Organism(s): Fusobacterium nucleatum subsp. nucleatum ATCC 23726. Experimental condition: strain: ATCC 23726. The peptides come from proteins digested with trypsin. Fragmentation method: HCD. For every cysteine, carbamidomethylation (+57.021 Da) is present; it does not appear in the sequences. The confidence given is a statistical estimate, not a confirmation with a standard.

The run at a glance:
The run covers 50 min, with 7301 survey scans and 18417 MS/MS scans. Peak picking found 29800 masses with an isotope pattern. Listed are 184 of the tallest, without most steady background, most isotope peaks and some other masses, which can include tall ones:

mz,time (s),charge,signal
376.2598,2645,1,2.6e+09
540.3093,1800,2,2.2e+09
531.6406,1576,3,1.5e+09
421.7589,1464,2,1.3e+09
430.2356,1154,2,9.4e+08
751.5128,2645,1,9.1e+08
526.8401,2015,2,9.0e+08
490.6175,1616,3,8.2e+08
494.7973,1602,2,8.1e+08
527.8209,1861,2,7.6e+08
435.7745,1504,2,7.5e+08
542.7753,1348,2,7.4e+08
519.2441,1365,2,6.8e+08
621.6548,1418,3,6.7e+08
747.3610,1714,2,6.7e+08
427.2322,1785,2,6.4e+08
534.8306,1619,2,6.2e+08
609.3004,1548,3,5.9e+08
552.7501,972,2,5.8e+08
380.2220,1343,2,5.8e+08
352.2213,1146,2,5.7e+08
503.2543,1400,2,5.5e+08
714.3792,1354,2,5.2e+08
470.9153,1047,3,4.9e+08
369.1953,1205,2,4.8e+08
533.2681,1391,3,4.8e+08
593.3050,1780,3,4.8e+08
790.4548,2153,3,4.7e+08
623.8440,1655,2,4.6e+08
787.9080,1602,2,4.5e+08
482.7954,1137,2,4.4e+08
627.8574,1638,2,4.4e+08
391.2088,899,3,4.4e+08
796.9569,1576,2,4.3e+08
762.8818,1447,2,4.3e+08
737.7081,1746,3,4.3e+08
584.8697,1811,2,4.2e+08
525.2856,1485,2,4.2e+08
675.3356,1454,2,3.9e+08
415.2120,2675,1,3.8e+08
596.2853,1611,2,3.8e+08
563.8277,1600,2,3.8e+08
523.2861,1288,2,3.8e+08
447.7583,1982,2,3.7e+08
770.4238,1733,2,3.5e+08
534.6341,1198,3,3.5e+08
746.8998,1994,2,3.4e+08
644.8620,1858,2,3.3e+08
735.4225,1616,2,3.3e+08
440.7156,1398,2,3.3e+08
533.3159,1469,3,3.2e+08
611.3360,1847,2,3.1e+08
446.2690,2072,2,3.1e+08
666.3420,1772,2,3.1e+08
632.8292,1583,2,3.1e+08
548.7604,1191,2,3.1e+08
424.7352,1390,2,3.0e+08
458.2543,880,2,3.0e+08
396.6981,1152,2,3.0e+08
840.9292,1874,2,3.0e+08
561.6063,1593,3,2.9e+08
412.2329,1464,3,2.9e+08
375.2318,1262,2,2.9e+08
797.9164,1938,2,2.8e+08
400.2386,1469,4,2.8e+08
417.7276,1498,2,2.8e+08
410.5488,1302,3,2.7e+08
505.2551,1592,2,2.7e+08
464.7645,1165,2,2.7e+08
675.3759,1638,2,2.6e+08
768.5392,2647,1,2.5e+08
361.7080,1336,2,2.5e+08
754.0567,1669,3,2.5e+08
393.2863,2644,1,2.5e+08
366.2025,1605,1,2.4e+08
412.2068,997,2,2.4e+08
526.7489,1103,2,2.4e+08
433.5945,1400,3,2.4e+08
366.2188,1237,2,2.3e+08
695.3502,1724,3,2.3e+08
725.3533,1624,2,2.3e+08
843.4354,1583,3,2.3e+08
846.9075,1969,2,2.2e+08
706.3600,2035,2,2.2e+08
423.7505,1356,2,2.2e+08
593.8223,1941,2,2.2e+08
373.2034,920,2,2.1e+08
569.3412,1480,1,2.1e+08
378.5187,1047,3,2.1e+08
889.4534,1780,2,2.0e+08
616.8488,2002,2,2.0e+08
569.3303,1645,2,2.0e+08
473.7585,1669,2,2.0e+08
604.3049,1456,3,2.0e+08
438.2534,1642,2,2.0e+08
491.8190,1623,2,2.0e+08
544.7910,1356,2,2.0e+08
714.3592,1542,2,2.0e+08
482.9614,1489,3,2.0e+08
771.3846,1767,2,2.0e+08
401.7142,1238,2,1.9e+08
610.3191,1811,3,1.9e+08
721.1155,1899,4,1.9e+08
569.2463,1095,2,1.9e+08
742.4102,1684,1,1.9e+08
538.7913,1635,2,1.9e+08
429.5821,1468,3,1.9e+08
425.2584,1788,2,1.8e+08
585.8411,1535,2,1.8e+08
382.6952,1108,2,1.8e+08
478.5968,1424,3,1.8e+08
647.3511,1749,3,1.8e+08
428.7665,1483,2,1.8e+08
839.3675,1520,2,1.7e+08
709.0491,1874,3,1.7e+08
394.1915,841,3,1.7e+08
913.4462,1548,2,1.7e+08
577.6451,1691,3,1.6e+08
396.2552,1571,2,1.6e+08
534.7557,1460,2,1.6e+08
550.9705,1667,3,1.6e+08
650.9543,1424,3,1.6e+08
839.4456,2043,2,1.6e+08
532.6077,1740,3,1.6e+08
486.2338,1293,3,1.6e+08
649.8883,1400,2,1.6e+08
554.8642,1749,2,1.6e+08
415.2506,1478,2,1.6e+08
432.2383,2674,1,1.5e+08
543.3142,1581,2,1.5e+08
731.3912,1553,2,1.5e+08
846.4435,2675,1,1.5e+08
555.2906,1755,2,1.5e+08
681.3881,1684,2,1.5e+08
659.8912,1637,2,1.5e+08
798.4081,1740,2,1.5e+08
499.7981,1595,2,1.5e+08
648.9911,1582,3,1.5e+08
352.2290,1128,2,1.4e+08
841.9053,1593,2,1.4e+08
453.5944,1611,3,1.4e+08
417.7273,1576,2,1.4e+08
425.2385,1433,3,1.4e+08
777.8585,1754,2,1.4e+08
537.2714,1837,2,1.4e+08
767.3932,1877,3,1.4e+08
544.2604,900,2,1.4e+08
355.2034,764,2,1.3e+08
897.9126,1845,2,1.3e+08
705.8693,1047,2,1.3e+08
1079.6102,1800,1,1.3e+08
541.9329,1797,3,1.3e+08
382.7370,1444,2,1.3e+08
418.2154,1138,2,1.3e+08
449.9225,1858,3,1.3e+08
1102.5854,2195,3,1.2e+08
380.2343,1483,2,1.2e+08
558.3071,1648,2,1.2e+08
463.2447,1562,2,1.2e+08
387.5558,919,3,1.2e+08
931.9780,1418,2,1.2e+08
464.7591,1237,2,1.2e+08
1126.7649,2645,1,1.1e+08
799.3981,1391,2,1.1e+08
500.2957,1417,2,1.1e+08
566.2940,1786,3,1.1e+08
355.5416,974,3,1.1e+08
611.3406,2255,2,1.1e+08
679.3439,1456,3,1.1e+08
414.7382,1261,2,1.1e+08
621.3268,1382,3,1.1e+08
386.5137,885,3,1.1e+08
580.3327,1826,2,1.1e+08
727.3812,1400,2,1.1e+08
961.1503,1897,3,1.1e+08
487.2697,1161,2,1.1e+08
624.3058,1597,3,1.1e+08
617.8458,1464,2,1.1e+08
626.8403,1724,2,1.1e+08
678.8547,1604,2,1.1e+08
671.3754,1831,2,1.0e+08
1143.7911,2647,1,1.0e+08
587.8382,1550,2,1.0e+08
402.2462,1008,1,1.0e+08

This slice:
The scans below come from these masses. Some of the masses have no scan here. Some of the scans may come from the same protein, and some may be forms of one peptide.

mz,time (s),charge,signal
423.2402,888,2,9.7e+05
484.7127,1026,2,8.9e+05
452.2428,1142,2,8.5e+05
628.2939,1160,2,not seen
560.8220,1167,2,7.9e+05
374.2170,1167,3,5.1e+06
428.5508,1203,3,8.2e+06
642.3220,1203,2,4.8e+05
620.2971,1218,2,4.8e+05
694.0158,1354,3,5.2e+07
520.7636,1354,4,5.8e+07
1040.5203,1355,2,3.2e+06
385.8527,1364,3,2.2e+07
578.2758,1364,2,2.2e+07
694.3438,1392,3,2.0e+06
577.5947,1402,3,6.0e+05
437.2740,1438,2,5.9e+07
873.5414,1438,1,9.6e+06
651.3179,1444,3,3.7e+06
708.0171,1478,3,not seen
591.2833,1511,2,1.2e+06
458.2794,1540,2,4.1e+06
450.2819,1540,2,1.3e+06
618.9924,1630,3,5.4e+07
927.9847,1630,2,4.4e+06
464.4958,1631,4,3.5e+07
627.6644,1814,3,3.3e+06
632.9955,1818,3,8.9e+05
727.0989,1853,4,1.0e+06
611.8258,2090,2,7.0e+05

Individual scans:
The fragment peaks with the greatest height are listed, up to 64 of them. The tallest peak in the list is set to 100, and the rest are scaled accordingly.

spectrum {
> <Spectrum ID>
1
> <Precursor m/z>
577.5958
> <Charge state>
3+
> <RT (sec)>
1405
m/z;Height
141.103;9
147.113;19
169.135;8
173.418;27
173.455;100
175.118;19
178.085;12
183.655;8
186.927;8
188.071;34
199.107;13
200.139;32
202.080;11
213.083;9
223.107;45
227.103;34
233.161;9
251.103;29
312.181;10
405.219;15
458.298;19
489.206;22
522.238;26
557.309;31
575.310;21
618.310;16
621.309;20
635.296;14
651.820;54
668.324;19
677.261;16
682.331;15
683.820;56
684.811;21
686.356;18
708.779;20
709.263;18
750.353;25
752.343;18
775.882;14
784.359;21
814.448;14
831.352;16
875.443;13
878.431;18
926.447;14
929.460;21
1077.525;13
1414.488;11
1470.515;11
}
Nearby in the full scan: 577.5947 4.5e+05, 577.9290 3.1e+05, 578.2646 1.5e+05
Fragment ions: 175.118 y1 | 522.238 y4 | 621.309 y5 | 750.353 y6 | 878.431 y7 | 635.296 y10++ | 683.820 y11++ | 784.359 y13++ | 251.103 b2 | 557.309 y5-CH4SO | 814.448 y7-CH4SO | 651.820 y11-CH4SO++ | 223.107 a2
Peptide: YSNPEFDKEVEM[Oxidation]AR
How sure: 99%
Could also be: none found

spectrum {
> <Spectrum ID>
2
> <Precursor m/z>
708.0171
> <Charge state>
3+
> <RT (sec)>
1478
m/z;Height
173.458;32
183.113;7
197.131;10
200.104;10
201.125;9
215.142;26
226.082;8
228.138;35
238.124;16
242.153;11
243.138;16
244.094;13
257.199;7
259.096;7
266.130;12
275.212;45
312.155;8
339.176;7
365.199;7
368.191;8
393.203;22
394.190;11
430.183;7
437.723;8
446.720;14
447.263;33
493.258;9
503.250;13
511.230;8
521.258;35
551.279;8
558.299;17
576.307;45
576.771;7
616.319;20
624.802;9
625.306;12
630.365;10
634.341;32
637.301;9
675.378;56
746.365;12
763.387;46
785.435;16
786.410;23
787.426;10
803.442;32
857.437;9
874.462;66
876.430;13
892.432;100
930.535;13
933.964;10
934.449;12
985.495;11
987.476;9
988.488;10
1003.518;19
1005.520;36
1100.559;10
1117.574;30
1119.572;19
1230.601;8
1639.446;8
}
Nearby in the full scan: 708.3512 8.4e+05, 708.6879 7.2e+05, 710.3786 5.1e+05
Fragment ions: 275.212 y2 | 447.263 y4 | 576.307 y5 | 675.378 y6 | 803.442 y7 | 874.462 y8 | 1003.518 y9 | 1117.574 y10 | 933.964 y16++ | 521.258 b4 | 634.341 b5 | 763.387 b6 | 892.432 b7 | 446.720 b7++ | 1005.520 b8 | 1119.572 b9 | 624.802 b10++ | 988.488 b17++ | 257.199 y2-H2O | 558.299 y5-H2O | 785.435 y7-H2O | 786.410 y7-NH3 | 857.437 y8-NH3 | 985.495 y9-H2O | 493.258 y9-H2O++ | 238.124 b2-H2O | 503.250 b4-H2O | 616.319 b5-H2O | 746.365 b6-NH3 | 551.279 b9-H2O++ | 1230.601 b10-H2O | 228.138 a2 | 365.199 a3 | 200.104 AQ internal | 215.142 LE-CO internal | 242.153 QL internal | 243.138 LE internal | 259.096 EE internal | 266.130 HQ internal | 625.306 b10++ isotope
Peptide: [Acetyl]-NVHQLEELNEAQVEGDKK
How sure: 85%
Could also be: none found

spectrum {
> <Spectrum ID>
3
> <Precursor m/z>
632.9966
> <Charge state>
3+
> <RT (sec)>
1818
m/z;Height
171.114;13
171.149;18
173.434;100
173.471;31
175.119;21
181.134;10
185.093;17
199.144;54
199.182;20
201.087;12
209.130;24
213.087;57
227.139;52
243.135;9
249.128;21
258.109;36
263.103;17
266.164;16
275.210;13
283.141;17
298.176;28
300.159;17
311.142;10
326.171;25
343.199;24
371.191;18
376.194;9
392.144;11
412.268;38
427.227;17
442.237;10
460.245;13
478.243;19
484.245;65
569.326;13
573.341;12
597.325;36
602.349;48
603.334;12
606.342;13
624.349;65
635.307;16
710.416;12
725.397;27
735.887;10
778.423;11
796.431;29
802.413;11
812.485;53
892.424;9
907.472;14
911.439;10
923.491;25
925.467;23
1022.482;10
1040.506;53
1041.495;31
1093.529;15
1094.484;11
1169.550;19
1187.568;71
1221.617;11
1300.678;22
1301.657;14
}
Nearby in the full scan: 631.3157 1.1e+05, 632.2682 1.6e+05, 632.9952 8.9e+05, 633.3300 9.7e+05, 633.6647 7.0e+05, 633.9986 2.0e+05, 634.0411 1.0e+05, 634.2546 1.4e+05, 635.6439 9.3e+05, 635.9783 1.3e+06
Fragment ions: 275.210 y2 | 412.268 y3 | 624.349 y5 | 725.397 y6 | 796.431 y7 | 925.467 y8 | 1040.506 y9 | 1187.568 y10 | 1300.678 y11 | 735.887 y13++ | 227.139 b2 | 298.176 b3 | 484.245 b5 | 597.325 b6 | 710.416 b7 | 606.342 y5-H2O | 778.423 y7-H2O | 907.472 y8-H2O | 1022.482 y9-H2O | 1169.550 y10-H2O | 209.130 b2-H2O | 199.144 a2 | 171.114 GL internal | 185.093 PD-CO internal | 201.087 AE internal | 213.087 PD internal | 258.109 AEG internal | 263.103 FD internal | 266.164 HK internal | 300.159 EGL internal | 371.191 AEGL internal | 392.144 FDE internal | 478.243 PDHK internal
Peptide: [Acetyl]-IAAEGLIFDEATPDHKK
How sure: 90%
Could also be: none found

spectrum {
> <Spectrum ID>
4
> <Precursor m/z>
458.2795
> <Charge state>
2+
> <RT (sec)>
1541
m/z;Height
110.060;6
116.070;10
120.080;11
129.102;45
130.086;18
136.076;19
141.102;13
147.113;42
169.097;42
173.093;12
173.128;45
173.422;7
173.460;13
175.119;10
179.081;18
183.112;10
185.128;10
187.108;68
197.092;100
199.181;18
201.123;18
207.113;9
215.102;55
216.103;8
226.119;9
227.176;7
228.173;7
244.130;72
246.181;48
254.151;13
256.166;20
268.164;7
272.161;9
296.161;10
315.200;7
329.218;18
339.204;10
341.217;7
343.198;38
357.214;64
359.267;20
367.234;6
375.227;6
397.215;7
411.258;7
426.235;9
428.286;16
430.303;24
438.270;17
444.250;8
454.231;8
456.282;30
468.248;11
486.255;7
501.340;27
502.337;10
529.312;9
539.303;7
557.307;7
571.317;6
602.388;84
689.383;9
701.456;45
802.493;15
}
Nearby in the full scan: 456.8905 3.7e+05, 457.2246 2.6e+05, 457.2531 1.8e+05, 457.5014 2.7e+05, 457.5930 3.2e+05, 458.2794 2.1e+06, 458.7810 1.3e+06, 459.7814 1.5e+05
Fragment ions: 147.113 y1 | 246.181 y2 | 359.267 y3 | 430.303 y4 | 501.340 y5 | 602.388 y6 | 701.456 y7 | 215.102 b2 | 486.255 b5 | 129.102 y1-H2O | 130.086 y1-NH3 | 228.173 y2-H2O | 197.092 b2-H2O | 296.161 b3-H2O | 468.248 b5-H2O | 187.108 a2 | 173.093 TA internal | 173.128 TV-CO internal | 183.112 TV-H2O internal | 185.128 AL internal | 201.123 TV internal | 226.119 TAA-H2O internal | 244.130 TAA internal | 254.151 VTA-H2O internal | 256.166 AAL internal | 272.161 VTA internal | 343.198 VTAA internal | 357.214 TAAL internal | 216.103 b2 isotope
Peptide: [Acetyl]-ATVTAALVK
How sure: 99%
Could also be: none found

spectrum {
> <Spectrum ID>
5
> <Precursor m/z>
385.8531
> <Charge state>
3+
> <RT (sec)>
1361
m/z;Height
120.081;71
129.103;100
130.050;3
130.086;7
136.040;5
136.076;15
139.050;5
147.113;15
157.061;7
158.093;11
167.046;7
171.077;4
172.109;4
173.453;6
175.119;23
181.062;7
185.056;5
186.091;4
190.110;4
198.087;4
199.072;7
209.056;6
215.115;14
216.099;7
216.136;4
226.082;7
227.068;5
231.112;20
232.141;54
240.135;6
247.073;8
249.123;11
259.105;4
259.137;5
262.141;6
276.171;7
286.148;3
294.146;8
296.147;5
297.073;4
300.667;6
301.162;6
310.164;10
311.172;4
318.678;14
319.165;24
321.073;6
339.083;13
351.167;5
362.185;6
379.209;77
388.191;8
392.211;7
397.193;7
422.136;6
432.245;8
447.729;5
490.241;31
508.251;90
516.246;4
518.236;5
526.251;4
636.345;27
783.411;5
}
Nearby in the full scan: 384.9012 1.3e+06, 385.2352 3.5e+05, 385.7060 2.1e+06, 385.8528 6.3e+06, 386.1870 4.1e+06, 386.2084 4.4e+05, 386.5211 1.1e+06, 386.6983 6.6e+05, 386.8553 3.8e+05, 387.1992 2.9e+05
Fragment ions: 175.119 y1 | 232.141 y2 | 379.209 y3 | 190.110 y3++ | 508.251 y4 | 636.345 y5 | 318.678 y5++ | 783.411 y6 | 392.211 y6++ | 158.093 y1-NH3 | 215.115 y2-NH3 | 362.185 y3-NH3 | 490.241 y4-H2O | 310.164 y5-NH3++ | 447.729 y7-H2O++ | 226.082 b2-H2O | 227.068 b2-NH3 | 216.099 a2 | 276.171 FK internal | 120.081 Imm-F
Peptide: NEEFKEFGR
How sure: 99%
Could also be: none found

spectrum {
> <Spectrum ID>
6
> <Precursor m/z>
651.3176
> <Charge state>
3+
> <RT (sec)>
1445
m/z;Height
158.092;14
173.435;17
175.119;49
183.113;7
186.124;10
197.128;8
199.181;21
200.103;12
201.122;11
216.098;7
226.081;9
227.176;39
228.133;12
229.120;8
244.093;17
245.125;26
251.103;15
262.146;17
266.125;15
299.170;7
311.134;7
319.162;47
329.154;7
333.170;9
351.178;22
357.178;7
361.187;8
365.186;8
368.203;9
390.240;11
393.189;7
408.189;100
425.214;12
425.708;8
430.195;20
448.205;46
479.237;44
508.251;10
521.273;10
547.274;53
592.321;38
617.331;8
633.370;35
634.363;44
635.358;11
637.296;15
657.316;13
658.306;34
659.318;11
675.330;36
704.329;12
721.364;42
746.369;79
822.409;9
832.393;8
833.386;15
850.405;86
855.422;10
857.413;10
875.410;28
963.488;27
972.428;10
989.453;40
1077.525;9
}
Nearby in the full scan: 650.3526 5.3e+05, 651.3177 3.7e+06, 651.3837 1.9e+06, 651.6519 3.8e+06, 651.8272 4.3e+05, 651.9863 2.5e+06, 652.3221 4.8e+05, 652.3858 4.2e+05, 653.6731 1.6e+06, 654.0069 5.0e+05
Fragment ions: 319.162 y3 | 448.205 y4 | 547.274 y5 | 675.330 y6 | 746.369 y7 | 875.410 y8 | 989.453 y9 | 351.178 b3 | 479.237 b4 | 592.321 b5 | 721.364 b6 | 361.187 b6++ | 850.405 b7 | 425.708 b7++ | 963.488 b8 | 1077.525 b9 | 430.195 y4-H2O | 657.316 y6-H2O | 658.306 y6-NH3 | 972.428 y9-NH3 | 333.170 b3-H2O | 704.329 b6-NH3 | 832.393 b7-H2O | 833.386 b7-NH3 | 186.124 a2 | 822.409 a7 | 200.103 AQ internal | 201.122 VE-CO internal | 216.098 NE-CO internal | 226.081 NE-H2O internal | 228.133 LN internal | 229.120 VE internal | 244.093 NE internal | 266.125 HQ internal | 299.170 AQV internal | 357.178 ELN internal | 508.251 HQLE internal
Peptide: NVHQLEELNEAQVEGDK
How sure: 99%
Could also be: none found

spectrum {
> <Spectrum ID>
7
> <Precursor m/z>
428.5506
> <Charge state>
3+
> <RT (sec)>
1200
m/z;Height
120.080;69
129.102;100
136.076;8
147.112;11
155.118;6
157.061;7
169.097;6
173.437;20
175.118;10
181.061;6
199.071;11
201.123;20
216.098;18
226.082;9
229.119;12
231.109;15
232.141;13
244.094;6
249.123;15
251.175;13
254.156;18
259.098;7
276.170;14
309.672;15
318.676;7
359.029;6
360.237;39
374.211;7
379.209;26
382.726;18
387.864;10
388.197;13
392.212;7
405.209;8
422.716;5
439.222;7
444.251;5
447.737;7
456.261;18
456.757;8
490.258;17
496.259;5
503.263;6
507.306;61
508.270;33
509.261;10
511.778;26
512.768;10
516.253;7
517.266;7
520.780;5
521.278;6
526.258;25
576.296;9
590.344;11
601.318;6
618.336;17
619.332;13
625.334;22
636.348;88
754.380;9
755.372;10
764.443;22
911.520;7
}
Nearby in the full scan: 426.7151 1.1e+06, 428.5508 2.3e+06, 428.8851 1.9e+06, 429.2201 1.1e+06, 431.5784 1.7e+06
Compared with scan 5, the neutral mass is about 128.09 Da heavier. Moved by the same mass, divided by the ion's charge: scan 5's y2 to 360.237 (y3 here), y3 to 507.306 (y4 here), y3++ to 254.156 (y4++ here), y4 to 636.348 (y5 here), y5 to 764.443 (y6 here).
Fragment ions: 147.112 y1 | 360.237 y3 | 507.306 y4 | 254.156 y4++ | 636.348 y5 | 318.676 y5++ | 764.443 y6 | 382.726 y6++ | 911.520 y7 | 456.261 y7++ | 520.780 y8++ | 244.094 b2 | 129.102 y1-H2O | 618.336 y5-H2O | 309.672 y5-H2O++ | 374.211 y6-NH3++ | 511.778 y8-H2O++ | 576.296 y9-H2O++ | 226.082 b2-H2O | 216.098 a2 | 276.170 FK internal | 120.080 Imm-F | 521.278 y8++ isotope
Peptide: NEEFKEFGRK
How sure: 99%
Could also be: none found

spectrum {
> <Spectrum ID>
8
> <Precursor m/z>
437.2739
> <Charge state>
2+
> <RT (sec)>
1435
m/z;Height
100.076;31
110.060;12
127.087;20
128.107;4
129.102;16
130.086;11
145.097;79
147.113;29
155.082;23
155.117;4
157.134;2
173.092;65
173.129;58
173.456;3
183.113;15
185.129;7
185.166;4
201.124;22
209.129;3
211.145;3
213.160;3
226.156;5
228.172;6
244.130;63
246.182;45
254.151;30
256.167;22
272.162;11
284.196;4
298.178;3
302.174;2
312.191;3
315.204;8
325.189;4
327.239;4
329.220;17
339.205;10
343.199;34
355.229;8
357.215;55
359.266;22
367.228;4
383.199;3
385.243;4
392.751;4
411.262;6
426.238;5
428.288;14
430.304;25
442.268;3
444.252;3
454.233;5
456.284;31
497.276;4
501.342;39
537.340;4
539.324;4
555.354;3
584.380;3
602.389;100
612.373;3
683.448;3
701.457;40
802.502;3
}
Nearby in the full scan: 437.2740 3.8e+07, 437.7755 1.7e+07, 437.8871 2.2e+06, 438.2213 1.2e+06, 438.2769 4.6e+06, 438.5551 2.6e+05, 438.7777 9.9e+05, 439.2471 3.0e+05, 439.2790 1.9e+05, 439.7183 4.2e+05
Relative to scan 4, the neutral mass is about 42.01 Da lighter. Shared peaks include scan 4's y1, y2, y3, y4, y5, y6 and y7. Moved by the same mass: scan 4's b2 to 173.092.
Fragment ions: 147.113 y1 | 246.182 y2 | 359.266 y3 | 430.304 y4 | 501.342 y5 | 602.389 y6 | 701.457 y7 | 802.502 y8 | 173.092 b2 | 272.162 b3 | 129.102 y1-H2O | 130.086 y1-NH3 | 228.172 y2-H2O | 584.380 y6-H2O | 683.448 y7-H2O | 392.751 y8-H2O++ | 155.082 b2-H2O | 254.151 b3-H2O | 426.238 b5-H2O | 497.276 b6-H2O | 145.097 a2 | 157.134 AL-CO internal | 173.129 TV-CO internal | 183.113 TV-H2O internal | 185.129 AL internal | 185.166 LV-CO internal | 201.124 TV internal | 213.160 LV internal | 244.130 TAA internal | 256.167 AAL internal | 284.196 ALV internal | 302.174 TVT internal | 343.199 VTAA internal | 357.215 TAAL internal
Peptide: ATVTAALVK
How sure: 99%
Could also be: none found

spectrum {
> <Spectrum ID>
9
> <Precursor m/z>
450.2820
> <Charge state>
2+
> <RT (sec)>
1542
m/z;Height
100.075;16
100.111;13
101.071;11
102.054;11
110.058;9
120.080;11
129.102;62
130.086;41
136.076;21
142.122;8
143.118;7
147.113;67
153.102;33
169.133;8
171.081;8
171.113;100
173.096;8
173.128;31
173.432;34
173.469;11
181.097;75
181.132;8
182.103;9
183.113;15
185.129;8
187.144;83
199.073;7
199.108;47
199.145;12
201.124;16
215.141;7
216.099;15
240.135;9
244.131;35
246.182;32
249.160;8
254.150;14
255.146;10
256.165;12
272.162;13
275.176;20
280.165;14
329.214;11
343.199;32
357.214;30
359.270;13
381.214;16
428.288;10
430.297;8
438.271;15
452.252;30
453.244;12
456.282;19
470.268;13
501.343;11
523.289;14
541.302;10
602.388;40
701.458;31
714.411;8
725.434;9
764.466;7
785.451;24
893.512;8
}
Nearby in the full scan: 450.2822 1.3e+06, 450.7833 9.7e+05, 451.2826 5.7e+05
Relative to scan 8, the neutral mass is about 26.02 Da heavier. Recurring here: scan 8's y1, y2, y3, y4, y5, y6 and y7. Shifted by that mass: that scan's b2 to 199.108.
Fragment ions: 147.113 y1 | 246.182 y2 | 359.270 y3 | 430.297 y4 | 501.343 y5 | 602.388 y6 | 701.458 y7 | 199.108 b2 | 470.268 b5 | 541.302 b6 | 129.102 y1-H2O | 130.086 y1-NH3 | 181.097 b2-H2O | 280.165 b3-H2O | 381.214 b4-H2O | 452.252 b5-H2O | 523.289 b6-H2O | 171.113 a2 | 173.128 TV-CO internal | 183.113 TV-H2O internal | 185.129 AL internal | 201.124 TV internal | 244.131 TAA internal | 254.150 VTA-H2O internal | 256.165 AAL internal | 272.162 VTA internal | 343.199 VTAA internal | 357.214 TAAL internal | 182.103 b2-H2O isotope
Peptide: [Delta:H(2)C(2)]-ATVTAALVK
How sure: 85%
Could also be: none found

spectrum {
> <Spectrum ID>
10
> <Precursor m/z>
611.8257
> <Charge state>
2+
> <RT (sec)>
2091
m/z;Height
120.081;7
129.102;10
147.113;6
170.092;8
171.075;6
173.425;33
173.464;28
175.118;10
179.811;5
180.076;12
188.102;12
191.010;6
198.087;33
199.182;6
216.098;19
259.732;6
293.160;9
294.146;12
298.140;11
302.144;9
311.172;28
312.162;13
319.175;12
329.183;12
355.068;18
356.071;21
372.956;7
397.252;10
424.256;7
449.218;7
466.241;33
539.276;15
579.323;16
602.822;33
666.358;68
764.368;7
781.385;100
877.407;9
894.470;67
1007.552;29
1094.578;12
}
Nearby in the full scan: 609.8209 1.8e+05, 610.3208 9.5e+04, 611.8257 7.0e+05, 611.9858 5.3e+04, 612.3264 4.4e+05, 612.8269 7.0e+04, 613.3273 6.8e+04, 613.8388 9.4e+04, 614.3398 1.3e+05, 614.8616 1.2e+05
Fragment ions: 175.118 y1 | 319.175 y3 | 466.241 y4 | 579.323 y5 | 666.358 y6 | 781.385 y7 | 894.470 y8 | 1007.552 y9 | 1094.578 y10 | 216.098 b2 | 329.183 b3 | 302.144 y3-NH3 | 449.218 y4-NH3 | 764.368 y7-NH3 | 198.087 b2-H2O | 311.172 b3-H2O | 424.256 b4-H2O | 539.276 b5-H2O | 188.102 a2 | 602.822 precursor-H2O++ | 120.081 Imm-F
Peptide: QSIIDSIFSGR
How sure: 99%
Could also be: none found

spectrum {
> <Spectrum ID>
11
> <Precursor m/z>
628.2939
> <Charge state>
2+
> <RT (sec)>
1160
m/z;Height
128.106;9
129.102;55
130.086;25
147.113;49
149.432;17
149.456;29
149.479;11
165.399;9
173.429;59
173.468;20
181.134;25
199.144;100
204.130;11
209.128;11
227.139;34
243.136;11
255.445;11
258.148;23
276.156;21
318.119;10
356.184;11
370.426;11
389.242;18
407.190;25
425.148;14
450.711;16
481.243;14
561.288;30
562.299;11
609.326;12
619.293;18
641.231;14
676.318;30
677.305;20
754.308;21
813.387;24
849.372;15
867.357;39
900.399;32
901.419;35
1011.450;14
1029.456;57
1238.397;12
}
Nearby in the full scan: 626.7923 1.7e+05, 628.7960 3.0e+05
Fragment ions: 147.113 y1 | 276.156 y2 | 389.242 y3 | 561.288 y5 | 676.318 y6 | 813.387 y7 | 407.190 y7++ | 900.399 y8 | 450.711 y8++ | 1029.456 y9 | 227.139 b2 | 356.184 b3 | 867.357 b8 | 129.102 y1-H2O | 130.086 y1-NH3 | 258.148 y2-H2O | 1011.450 y9-H2O | 209.128 b2-H2O | 677.305 b6-H2O | 199.144 a2 | 619.293 precursor-H2O++ | 243.136 LE internal
Peptide: [Acetyl]-ALESHDGDIEK
How sure: 85%
Could also be: none found

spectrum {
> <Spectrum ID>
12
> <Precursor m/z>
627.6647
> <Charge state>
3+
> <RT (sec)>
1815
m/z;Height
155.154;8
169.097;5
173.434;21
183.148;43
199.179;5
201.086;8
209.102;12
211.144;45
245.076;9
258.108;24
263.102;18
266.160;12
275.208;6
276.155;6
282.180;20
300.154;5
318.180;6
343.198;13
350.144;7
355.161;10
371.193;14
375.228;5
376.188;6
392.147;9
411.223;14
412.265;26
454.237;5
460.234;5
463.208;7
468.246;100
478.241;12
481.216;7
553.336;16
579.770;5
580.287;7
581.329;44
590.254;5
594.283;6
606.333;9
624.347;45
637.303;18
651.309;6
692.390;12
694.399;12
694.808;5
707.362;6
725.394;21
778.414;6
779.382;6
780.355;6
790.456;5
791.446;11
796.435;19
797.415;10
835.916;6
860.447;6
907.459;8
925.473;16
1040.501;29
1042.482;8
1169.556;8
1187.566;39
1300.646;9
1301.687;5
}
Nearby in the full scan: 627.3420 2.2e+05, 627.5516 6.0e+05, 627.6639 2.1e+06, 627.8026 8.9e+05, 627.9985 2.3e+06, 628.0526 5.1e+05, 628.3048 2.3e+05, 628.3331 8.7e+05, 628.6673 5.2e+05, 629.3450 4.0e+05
Relative to scan 3, the neutral mass is about 16.00 Da lighter. Recurring here: scan 3's y2, y3, y5, y6, y7, y8, y9 and y10. Moved by the same mass: that scan's b2 to 211.144, b3 to 282.180, b5 to 468.246, b6 to 581.329.
Fragment ions: 275.208 y2 | 412.265 y3 | 624.347 y5 | 725.394 y6 | 796.435 y7 | 925.473 y8 | 1040.501 y9 | 1187.566 y10 | 594.283 y10++ | 1300.646 y11 | 707.362 y12++ | 835.916 y15++ | 211.144 b2 | 282.180 b3 | 411.223 b4 | 468.246 b5 | 581.329 b6 | 606.333 y5-H2O | 778.414 y7-H2O | 907.459 y8-H2O | 454.237 y8-H2O++ | 1169.556 y10-H2O | 183.148 a2 | 553.336 a6 | 201.086 AE internal | 245.076 DE internal | 258.108 AEG internal | 263.102 FD internal | 266.160 HK internal | 300.154 EGL internal | 350.144 PDH internal | 371.193 AEGL internal | 376.188 IFD internal | 392.147 FDE internal | 478.241 PDHK internal
Peptide: [Delta:H(2)C(2)]-IAAEGLIFDEATPDHKK
How sure: 90%
Could also be: none found

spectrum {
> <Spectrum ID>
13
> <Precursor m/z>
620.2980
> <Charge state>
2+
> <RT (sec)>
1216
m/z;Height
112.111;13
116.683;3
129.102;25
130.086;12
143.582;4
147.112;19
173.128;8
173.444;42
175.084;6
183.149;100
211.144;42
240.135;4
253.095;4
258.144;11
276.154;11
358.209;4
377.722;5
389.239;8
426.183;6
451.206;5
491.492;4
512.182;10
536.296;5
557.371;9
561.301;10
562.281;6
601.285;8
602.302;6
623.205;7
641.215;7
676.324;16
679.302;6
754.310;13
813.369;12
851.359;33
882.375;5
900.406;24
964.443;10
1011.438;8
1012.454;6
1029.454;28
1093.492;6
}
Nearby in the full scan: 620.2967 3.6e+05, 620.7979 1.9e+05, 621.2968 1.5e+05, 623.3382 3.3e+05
Relative to scan 11, the neutral mass is about 15.99 Da lighter. Shared peaks include that scan's y1, y2, y3, y6, y7, y8 and y9. Shifted by that mass: scan 11's b2 to 211.144, b8 to 851.359.
Fragment ions: 147.112 y1 | 276.154 y2 | 389.239 y3 | 676.324 y6 | 813.369 y7 | 900.406 y8 | 1029.454 y9 | 211.144 b2 | 679.302 b6 | 851.359 b8 | 426.183 b8++ | 964.443 b9 | 1093.492 b10 | 129.102 y1-H2O | 130.086 y1-NH3 | 258.144 y2-H2O | 1011.438 y9-H2O | 183.149 a2 | 253.095 HD internal
Peptide: [Delta:H(2)C(2)]-ALESHDGDIEK
How sure: 60%
Could also be: none found

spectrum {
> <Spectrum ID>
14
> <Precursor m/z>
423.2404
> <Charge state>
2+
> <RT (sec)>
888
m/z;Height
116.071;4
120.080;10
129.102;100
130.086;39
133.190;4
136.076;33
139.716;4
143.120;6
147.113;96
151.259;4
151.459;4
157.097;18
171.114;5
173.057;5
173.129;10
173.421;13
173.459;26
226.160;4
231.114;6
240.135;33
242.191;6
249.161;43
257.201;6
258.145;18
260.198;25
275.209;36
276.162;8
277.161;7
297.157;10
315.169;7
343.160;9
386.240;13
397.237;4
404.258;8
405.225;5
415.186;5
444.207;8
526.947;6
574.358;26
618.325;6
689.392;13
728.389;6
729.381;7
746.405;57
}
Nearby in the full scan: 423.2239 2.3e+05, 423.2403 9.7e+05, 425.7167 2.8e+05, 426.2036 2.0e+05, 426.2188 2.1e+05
Fragment ions: 147.113 y1 | 275.209 y2 | 404.258 y3 | 574.358 y5 | 689.392 y6 | 746.405 y7 | 157.097 b2 | 130.086 y1-NH3 | 386.240 y3-H2O | 728.389 y7-H2O | 729.381 y7-NH3 | 129.102 a2 | 143.120 GI-CO internal | 171.114 GI internal | 173.057 GD internal | 240.135 EK-H2O internal | 258.145 EK internal | 343.160 GDGI internal | 415.186 DGIE internal
Peptide: VGDGIEKK
How sure: 99%
Could also be: none found

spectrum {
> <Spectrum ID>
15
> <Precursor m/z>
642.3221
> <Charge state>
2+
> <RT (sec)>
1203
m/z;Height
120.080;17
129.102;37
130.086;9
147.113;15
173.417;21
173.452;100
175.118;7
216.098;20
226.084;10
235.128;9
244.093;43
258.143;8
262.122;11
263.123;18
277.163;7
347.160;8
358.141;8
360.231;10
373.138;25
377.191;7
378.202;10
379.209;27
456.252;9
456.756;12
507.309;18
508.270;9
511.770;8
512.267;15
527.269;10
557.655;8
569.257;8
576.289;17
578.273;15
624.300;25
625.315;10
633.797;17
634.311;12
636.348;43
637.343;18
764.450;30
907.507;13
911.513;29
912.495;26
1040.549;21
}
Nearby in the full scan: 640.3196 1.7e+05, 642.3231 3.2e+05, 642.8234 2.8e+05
Same neutral mass as scan 7, at another charge and at about the same time. The peaks in common include that scan's b2, y1, y3, y4, y5, y6, y7 and y7++.
Fragment ions: 147.113 y1 | 360.231 y3 | 507.309 y4 | 636.348 y5 | 764.450 y6 | 911.513 y7 | 456.252 y7++ | 1040.549 y8 | 244.093 b2 | 373.138 b3 | 129.102 y1-H2O | 130.086 y1-NH3 | 511.770 y8-H2O++ | 512.267 y8-NH3++ | 576.289 y9-H2O++ | 226.084 b2-H2O | 216.098 a2 | 633.797 precursor-NH3++ | 258.143 KE internal | 120.080 Imm-F
Peptide: NEEFKEFGRK
How sure: 99%
Could also be: none found

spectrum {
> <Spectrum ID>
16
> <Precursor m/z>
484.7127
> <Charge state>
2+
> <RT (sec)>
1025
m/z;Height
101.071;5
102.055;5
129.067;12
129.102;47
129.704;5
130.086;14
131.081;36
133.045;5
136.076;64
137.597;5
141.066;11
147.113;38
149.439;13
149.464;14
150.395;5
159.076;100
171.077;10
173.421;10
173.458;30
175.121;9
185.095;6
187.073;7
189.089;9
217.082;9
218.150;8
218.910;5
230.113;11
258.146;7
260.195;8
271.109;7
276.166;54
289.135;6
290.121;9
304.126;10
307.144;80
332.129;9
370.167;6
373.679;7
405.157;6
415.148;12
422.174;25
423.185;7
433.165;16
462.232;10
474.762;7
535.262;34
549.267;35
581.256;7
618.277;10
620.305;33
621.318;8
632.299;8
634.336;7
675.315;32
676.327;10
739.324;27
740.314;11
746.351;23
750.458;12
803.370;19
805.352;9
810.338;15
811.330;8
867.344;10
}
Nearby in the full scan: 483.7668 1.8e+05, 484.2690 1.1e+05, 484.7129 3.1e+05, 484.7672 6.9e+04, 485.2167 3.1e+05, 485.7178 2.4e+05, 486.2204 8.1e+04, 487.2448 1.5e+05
Fragment ions: 147.113 y1 | 307.144 y2 | 422.174 y3 | 535.262 y4 | 739.324 y6 | 370.167 y6++ | 810.338 y7 | 159.076 b2 | 230.113 b3 | 129.102 y1-H2O | 130.086 y1-NH3 | 289.135 y2-H2O | 290.121 y2-NH3 | 675.315 y6-CH4SO | 746.351 y7-CH4SO | 803.370 y8-CH4SO | 141.066 b2-H2O | 131.081 a2 | 133.045 Imm-C(cam)
Peptide: TGAGM[Oxidation]LDCK
How sure: 99%
Could also be: none found

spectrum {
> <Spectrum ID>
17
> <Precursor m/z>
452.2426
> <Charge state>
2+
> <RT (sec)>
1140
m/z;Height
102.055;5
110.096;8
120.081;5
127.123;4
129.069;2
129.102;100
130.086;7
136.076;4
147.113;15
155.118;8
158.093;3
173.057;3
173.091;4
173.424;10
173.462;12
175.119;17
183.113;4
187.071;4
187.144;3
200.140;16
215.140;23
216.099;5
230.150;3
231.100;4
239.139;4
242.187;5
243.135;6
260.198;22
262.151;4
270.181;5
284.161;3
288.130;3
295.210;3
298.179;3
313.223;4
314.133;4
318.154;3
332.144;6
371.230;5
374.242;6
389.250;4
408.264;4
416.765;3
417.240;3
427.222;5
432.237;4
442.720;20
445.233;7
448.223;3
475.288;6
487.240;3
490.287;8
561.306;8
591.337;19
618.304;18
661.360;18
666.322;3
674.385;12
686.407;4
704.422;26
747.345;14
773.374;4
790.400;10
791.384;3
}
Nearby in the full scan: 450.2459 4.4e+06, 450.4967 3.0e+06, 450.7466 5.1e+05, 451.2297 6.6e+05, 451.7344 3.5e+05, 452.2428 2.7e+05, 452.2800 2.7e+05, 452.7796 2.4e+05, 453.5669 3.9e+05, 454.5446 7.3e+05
Fragment ions: 147.113 y1 | 260.198 y2 | 374.242 y3 | 475.288 y4 | 661.360 y6 | 790.400 y7 | 243.135 b2 | 129.102 y1-H2O | 130.086 y1-NH3 | 242.187 y2-H2O | 773.374 y7-NH3 | 215.140 a2 | 102.055 Imm-E
Peptide: IEGETNLK
How sure: 95%
Could also be: none found

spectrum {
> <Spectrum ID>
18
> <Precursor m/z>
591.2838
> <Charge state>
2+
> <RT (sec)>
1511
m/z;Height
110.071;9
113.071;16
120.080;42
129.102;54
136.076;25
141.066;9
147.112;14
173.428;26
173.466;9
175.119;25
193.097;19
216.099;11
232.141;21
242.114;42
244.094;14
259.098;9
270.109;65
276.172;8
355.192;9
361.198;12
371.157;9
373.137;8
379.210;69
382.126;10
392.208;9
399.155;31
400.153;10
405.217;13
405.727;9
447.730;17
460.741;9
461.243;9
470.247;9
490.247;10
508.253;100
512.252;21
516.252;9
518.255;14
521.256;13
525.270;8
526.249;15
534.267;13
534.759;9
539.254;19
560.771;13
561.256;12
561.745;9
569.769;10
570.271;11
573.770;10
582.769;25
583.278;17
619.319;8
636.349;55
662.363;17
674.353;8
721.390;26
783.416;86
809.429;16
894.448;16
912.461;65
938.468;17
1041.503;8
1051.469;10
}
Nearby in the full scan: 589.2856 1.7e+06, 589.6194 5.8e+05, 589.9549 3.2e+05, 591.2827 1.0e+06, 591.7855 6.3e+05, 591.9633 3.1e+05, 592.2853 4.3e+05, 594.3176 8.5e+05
Compared with scan 5, the neutral mass is about 26.02 Da heavier. Recurring here: scan 5's y1, y2, y3, y4, y5, y6 and y6++.
Fragment ions: 175.119 y1 | 232.141 y2 | 379.210 y3 | 508.253 y4 | 636.349 y5 | 783.416 y6 | 392.208 y6++ | 912.461 y7 | 1041.503 y8 | 521.256 y8++ | 141.066 b1 | 270.109 b2 | 399.155 b3 | 361.198 y3-H2O | 490.247 y4-H2O | 619.319 y5-NH3 | 894.448 y7-H2O | 447.730 y7-H2O++ | 512.252 y8-H2O++ | 382.126 b3-NH3 | 113.071 a1 | 242.114 a2 | 371.157 a3 | 582.769 precursor-NH3++ | 276.172 FK internal | 405.217 EFK internal | 120.080 Imm-F
Peptide: [Delta:H(2)C(2)]-NEEFKEFGR
How sure: 90%
Could also be: none found

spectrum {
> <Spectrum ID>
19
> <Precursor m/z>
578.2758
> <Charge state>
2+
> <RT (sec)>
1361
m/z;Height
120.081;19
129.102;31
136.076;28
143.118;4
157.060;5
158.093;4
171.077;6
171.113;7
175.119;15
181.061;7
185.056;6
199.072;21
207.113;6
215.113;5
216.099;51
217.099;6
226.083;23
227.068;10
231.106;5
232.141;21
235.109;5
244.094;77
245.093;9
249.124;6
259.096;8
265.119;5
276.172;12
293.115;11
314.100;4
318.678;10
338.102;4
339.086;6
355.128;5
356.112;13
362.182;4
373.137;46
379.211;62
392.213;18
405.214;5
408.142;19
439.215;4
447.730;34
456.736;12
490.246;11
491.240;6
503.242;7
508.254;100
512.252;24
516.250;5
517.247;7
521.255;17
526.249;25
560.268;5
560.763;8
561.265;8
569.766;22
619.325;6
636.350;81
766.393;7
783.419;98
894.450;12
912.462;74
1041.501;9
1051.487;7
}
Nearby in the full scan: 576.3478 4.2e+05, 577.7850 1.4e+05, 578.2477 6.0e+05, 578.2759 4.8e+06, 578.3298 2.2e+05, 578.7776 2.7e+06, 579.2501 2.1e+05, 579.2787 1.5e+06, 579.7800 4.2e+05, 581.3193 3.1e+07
Same neutral mass as scan 5, in a different charge state and at about the same time. Shared peaks include that scan's y1, y2, y3, y4, y5, y5++, y6 and y6++.
Fragment ions: 175.119 y1 | 232.141 y2 | 379.211 y3 | 508.254 y4 | 636.350 y5 | 318.678 y5++ | 783.419 y6 | 392.213 y6++ | 912.462 y7 | 456.736 y7++ | 1041.501 y8 | 521.255 y8++ | 244.094 b2 | 373.137 b3 | 158.093 y1-NH3 | 215.113 y2-NH3 | 362.182 y3-NH3 | 490.246 y4-H2O | 619.325 y5-NH3 | 766.393 y6-NH3 | 894.450 y7-H2O | 447.730 y7-H2O++ | 512.252 y8-H2O++ | 226.083 b2-H2O | 227.068 b2-NH3 | 355.128 b3-H2O | 356.112 b3-NH3 | 216.099 a2 | 569.766 precursor-NH3++ | 259.096 EE internal | 276.172 FK internal | 405.214 EFK internal | 120.081 Imm-F
Peptide: NEEFKEFGR
How sure: 99%
Could also be: none found

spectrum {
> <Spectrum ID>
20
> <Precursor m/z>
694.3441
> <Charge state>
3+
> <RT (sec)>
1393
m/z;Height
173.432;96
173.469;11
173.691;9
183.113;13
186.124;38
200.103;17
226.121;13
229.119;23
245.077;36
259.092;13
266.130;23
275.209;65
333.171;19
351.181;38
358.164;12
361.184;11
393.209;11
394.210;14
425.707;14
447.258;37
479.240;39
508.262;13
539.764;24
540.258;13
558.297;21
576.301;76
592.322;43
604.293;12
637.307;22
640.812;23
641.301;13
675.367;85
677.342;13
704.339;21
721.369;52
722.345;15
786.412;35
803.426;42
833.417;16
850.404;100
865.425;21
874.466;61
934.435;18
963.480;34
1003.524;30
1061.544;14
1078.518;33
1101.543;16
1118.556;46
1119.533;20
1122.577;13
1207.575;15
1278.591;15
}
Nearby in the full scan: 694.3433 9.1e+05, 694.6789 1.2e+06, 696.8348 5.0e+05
Against scan 2, the neutral mass is about 41.02 Da lighter. Shared peaks include scan 2's y2, y4, y5, y6, y7, y8 and y9. Shifted by that mass, divided by the ion's charge: scan 2's b10++ to 604.293.
Fragment ions: 275.209 y2 | 447.258 y4 | 576.301 y5 | 675.367 y6 | 803.426 y7 | 874.466 y8 | 1003.524 y9 | 351.181 b3 | 479.240 b4 | 592.322 b5 | 721.369 b6 | 361.184 b6++ | 850.404 b7 | 425.707 b7++ | 963.480 b8 | 1078.518 b9 | 539.764 b9++ | 1207.575 b10 | 604.293 b10++ | 1278.591 b11 | 558.297 y5-H2O | 786.412 y7-NH3 | 393.209 y7-H2O++ | 333.171 b3-H2O | 704.339 b6-NH3 | 186.124 a2 | 200.103 AQ internal | 229.119 LN[Deamidated] internal | 245.077 N[Deamidated]E internal | 259.092 EE internal | 358.164 ELN[Deamidated] internal
Peptide: NVHQLEELN[Deamidated]EAQVEGDKK
How sure: 99%
Could also be: none found

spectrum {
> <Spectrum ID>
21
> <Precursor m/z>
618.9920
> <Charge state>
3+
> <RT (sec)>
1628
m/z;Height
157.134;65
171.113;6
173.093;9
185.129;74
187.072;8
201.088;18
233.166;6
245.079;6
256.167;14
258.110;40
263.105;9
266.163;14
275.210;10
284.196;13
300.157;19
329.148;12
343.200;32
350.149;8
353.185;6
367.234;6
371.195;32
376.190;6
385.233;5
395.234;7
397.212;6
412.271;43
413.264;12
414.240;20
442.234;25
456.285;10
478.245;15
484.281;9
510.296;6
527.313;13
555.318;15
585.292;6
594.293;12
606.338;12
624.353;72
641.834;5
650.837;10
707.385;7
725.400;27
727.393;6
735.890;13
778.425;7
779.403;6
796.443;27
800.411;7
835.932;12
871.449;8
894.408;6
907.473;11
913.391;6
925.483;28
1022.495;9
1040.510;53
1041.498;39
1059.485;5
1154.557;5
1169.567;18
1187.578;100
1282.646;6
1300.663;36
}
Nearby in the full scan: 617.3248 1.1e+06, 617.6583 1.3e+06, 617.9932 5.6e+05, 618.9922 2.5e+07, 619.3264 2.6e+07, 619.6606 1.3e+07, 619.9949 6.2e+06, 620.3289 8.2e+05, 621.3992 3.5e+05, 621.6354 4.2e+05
Relative to scan 12, this peptide measures about 26.02 Da lighter. Recurring here: scan 12's y6, y7, y8, y9, y10, y10++, y11 and y15++. Moved by the same mass: that scan's b2 to 185.129, b3 to 256.167, b5 to 442.234, b6 to 555.318.
Fragment ions: 275.210 y2 | 412.271 y3 | 624.353 y5 | 725.400 y6 | 796.443 y7 | 925.483 y8 | 1040.510 y9 | 1187.578 y10 | 594.293 y10++ | 1300.663 y11 | 650.837 y11++ | 707.385 y12++ | 735.890 y13++ | 800.411 y14++ | 835.932 y15++ | 871.449 y16++ | 185.129 b2 | 256.167 b3 | 442.234 b5 | 555.318 b6 | 606.338 y5-H2O | 778.425 y7-H2O | 907.473 y8-H2O | 1022.495 y9-H2O | 1169.567 y10-H2O | 585.292 y10-H2O++ | 1282.646 y11-H2O | 641.834 y11-H2O++ | 157.134 a2 | 414.240 a5 | 171.113 GL internal | 173.093 AT internal | 187.072 EG internal | 201.088 AE internal | 245.079 DE internal | 258.110 AEG internal | 263.105 FD internal | 266.163 HK internal | 300.157 EGL internal | 329.148 AAEG internal | 350.149 PDH internal | 371.195 AEGL internal | 376.190 IFD internal | 478.245 PDHK internal
Peptide: IAAEGLIFDEATPDHKK
How sure: 99%
Could also be: none found

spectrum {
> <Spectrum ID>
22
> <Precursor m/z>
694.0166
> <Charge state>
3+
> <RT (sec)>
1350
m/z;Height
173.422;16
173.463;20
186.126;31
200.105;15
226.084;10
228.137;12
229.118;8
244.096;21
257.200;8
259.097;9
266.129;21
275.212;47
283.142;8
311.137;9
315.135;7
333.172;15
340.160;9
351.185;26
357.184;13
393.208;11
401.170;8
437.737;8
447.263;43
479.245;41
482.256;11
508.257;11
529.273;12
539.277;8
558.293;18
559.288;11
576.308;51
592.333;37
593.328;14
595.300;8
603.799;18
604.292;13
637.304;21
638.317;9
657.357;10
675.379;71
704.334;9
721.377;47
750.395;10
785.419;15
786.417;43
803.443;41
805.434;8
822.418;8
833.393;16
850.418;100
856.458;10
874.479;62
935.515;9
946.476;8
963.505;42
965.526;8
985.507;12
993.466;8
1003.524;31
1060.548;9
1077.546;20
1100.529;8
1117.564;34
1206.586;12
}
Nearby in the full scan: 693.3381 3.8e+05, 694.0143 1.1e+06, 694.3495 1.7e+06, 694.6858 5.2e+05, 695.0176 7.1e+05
Compared with scan 20, this peptide measures about 0.98 Da lighter. The peaks in common include that scan's b7, y2, y4, y5, y6, y7, y8 and y9. Shifted by that mass, divided by the ion's charge: that scan's b9 to 1077.546, b9++ to 539.277, b10 to 1206.586, b10++ to 603.799.
Fragment ions: 275.212 y2 | 447.263 y4 | 576.308 y5 | 675.379 y6 | 803.443 y7 | 874.479 y8 | 437.737 y8++ | 1003.524 y9 | 1117.564 y10 | 559.288 y10++ | 351.185 b3 | 479.245 b4 | 592.333 b5 | 721.377 b6 | 850.418 b7 | 963.505 b8 | 482.256 b8++ | 1077.546 b9 | 539.277 b9++ | 1206.586 b10 | 603.799 b10++ | 257.200 y2-H2O | 558.293 y5-H2O | 785.419 y7-H2O | 786.417 y7-NH3 | 856.458 y8-H2O | 985.507 y9-H2O | 1100.529 y10-NH3 | 333.172 b3-H2O | 833.393 b7-NH3 | 946.476 b8-NH3 | 186.126 a2 | 822.418 a7 | 935.515 a8 | 200.105 AQ internal | 226.084 NE-H2O internal | 228.137 LN internal | 244.096 NE internal | 259.097 EE internal | 266.129 HQ internal | 315.135 NEA internal | 357.184 ELN internal | 401.170 VEGD internal | 508.257 HQLE internal
Peptide: NVHQLEELNEAQVEGDKK
How sure: 99%
Could also be: none found

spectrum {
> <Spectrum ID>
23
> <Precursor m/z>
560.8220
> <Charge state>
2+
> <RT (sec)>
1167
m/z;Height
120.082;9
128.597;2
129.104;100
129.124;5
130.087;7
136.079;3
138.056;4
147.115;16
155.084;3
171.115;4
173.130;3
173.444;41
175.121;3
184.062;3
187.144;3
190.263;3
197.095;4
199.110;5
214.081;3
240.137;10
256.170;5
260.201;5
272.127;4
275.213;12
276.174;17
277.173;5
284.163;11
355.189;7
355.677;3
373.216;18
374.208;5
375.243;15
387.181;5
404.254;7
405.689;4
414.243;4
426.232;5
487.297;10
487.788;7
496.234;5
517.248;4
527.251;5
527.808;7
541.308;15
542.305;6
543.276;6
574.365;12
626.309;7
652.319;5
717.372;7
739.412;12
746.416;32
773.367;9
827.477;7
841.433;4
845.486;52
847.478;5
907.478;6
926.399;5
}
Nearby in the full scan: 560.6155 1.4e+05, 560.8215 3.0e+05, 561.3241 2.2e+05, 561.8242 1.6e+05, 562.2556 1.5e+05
Relative to scan 14, this peptide measures about 275.16 Da heavier. Recurring here: that scan's y1, y2, y3, y5 and y7.
Fragment ions: 147.115 y1 | 275.213 y2 | 404.254 y3 | 574.365 y5 | 746.416 y7 | 845.486 y8 | 487.297 y9++ | 276.174 b2 | 375.243 b3 | 129.104 y1-H2O | 130.087 y1-NH3 | 827.477 y8-H2O | 414.243 y8-H2O++ | 272.127 VGD internal | 120.082 Imm-F
Peptide: FKVGDGIEKK
How sure: 99%
Could also be: none found

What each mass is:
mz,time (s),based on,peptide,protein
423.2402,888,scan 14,VGDGIEKK,a variant or close relative of tsf
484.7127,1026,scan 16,TGAGM[Oxidation]LDCK,tsf
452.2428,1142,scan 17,IEGETNLK,Alanine racemase domain protein (D5RAG2)
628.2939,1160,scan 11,[Acetyl]-ALESHDGDIEK,tsf
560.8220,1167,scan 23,FKVGDGIEKK,a variant or close relative of tsf
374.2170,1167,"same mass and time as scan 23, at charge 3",FKVGDGIEKK,a variant or close relative of tsf
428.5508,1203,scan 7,NEEFKEFGRK,tsf
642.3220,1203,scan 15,NEEFKEFGRK,tsf
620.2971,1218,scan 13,[Delta:H(2)C(2)]-ALESHDGDIEK (uncertain),"tsf, if the peptide is right"
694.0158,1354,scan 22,NVHQLEELNEAQVEGDKK,tsf
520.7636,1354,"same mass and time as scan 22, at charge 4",NVHQLEELNEAQVEGDKK,tsf
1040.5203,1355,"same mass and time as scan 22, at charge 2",NVHQLEELNEAQVEGDKK,tsf
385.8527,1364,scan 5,NEEFKEFGR,tsf
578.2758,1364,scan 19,NEEFKEFGR,tsf
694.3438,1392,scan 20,NVHQLEELN[Deamidated]EAQVEGDKK,tsf
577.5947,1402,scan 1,YSNPEFDKEVEM[Oxidation]AR,"ABC transporter, substrate-binding protein, family 5 (D5RA40)"
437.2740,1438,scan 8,ATVTAALVK,tsf
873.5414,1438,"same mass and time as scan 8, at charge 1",ATVTAALVK,tsf
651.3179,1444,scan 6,NVHQLEELNEAQVEGDK,tsf
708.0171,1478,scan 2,[Acetyl]-NVHQLEELNEAQVEGDKK,tsf
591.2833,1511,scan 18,[Delta:H(2)C(2)]-NEEFKEFGR,tsf
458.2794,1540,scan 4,[Acetyl]-ATVTAALVK,tsf
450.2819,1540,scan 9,[Delta:H(2)C(2)]-ATVTAALVK,tsf
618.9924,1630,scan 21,IAAEGLIFDEATPDHKK,tsf
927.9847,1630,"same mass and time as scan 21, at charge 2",IAAEGLIFDEATPDHKK,tsf
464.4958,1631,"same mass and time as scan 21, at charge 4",IAAEGLIFDEATPDHKK,tsf
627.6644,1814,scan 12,[Delta:H(2)C(2)]-IAAEGLIFDEATPDHKK,tsf
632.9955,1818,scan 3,[Acetyl]-IAAEGLIFDEATPDHKK,tsf
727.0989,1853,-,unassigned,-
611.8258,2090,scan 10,QSIIDSIFSGR,"ABC transporter, substrate-binding protein, family 5 (D5RA40)"

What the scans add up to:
- Scans 1 and 10: 2 peptides of ABC transporter, substrate-binding protein, family 5 (HMPREF0397_0075, D5RA40). These scans cover residues 291-301 and 427-440 of its 500 residues.
- Scans 2, 3, 4, 5, 6, 7, 8, 9, 11, 12, 14, 15, 16, 18, 19, 20, 21, 22 and 23: 10 peptides of Elongation factor Ts (tsf, Q8R600) or of its close relatives. Scan 13 may belong here too.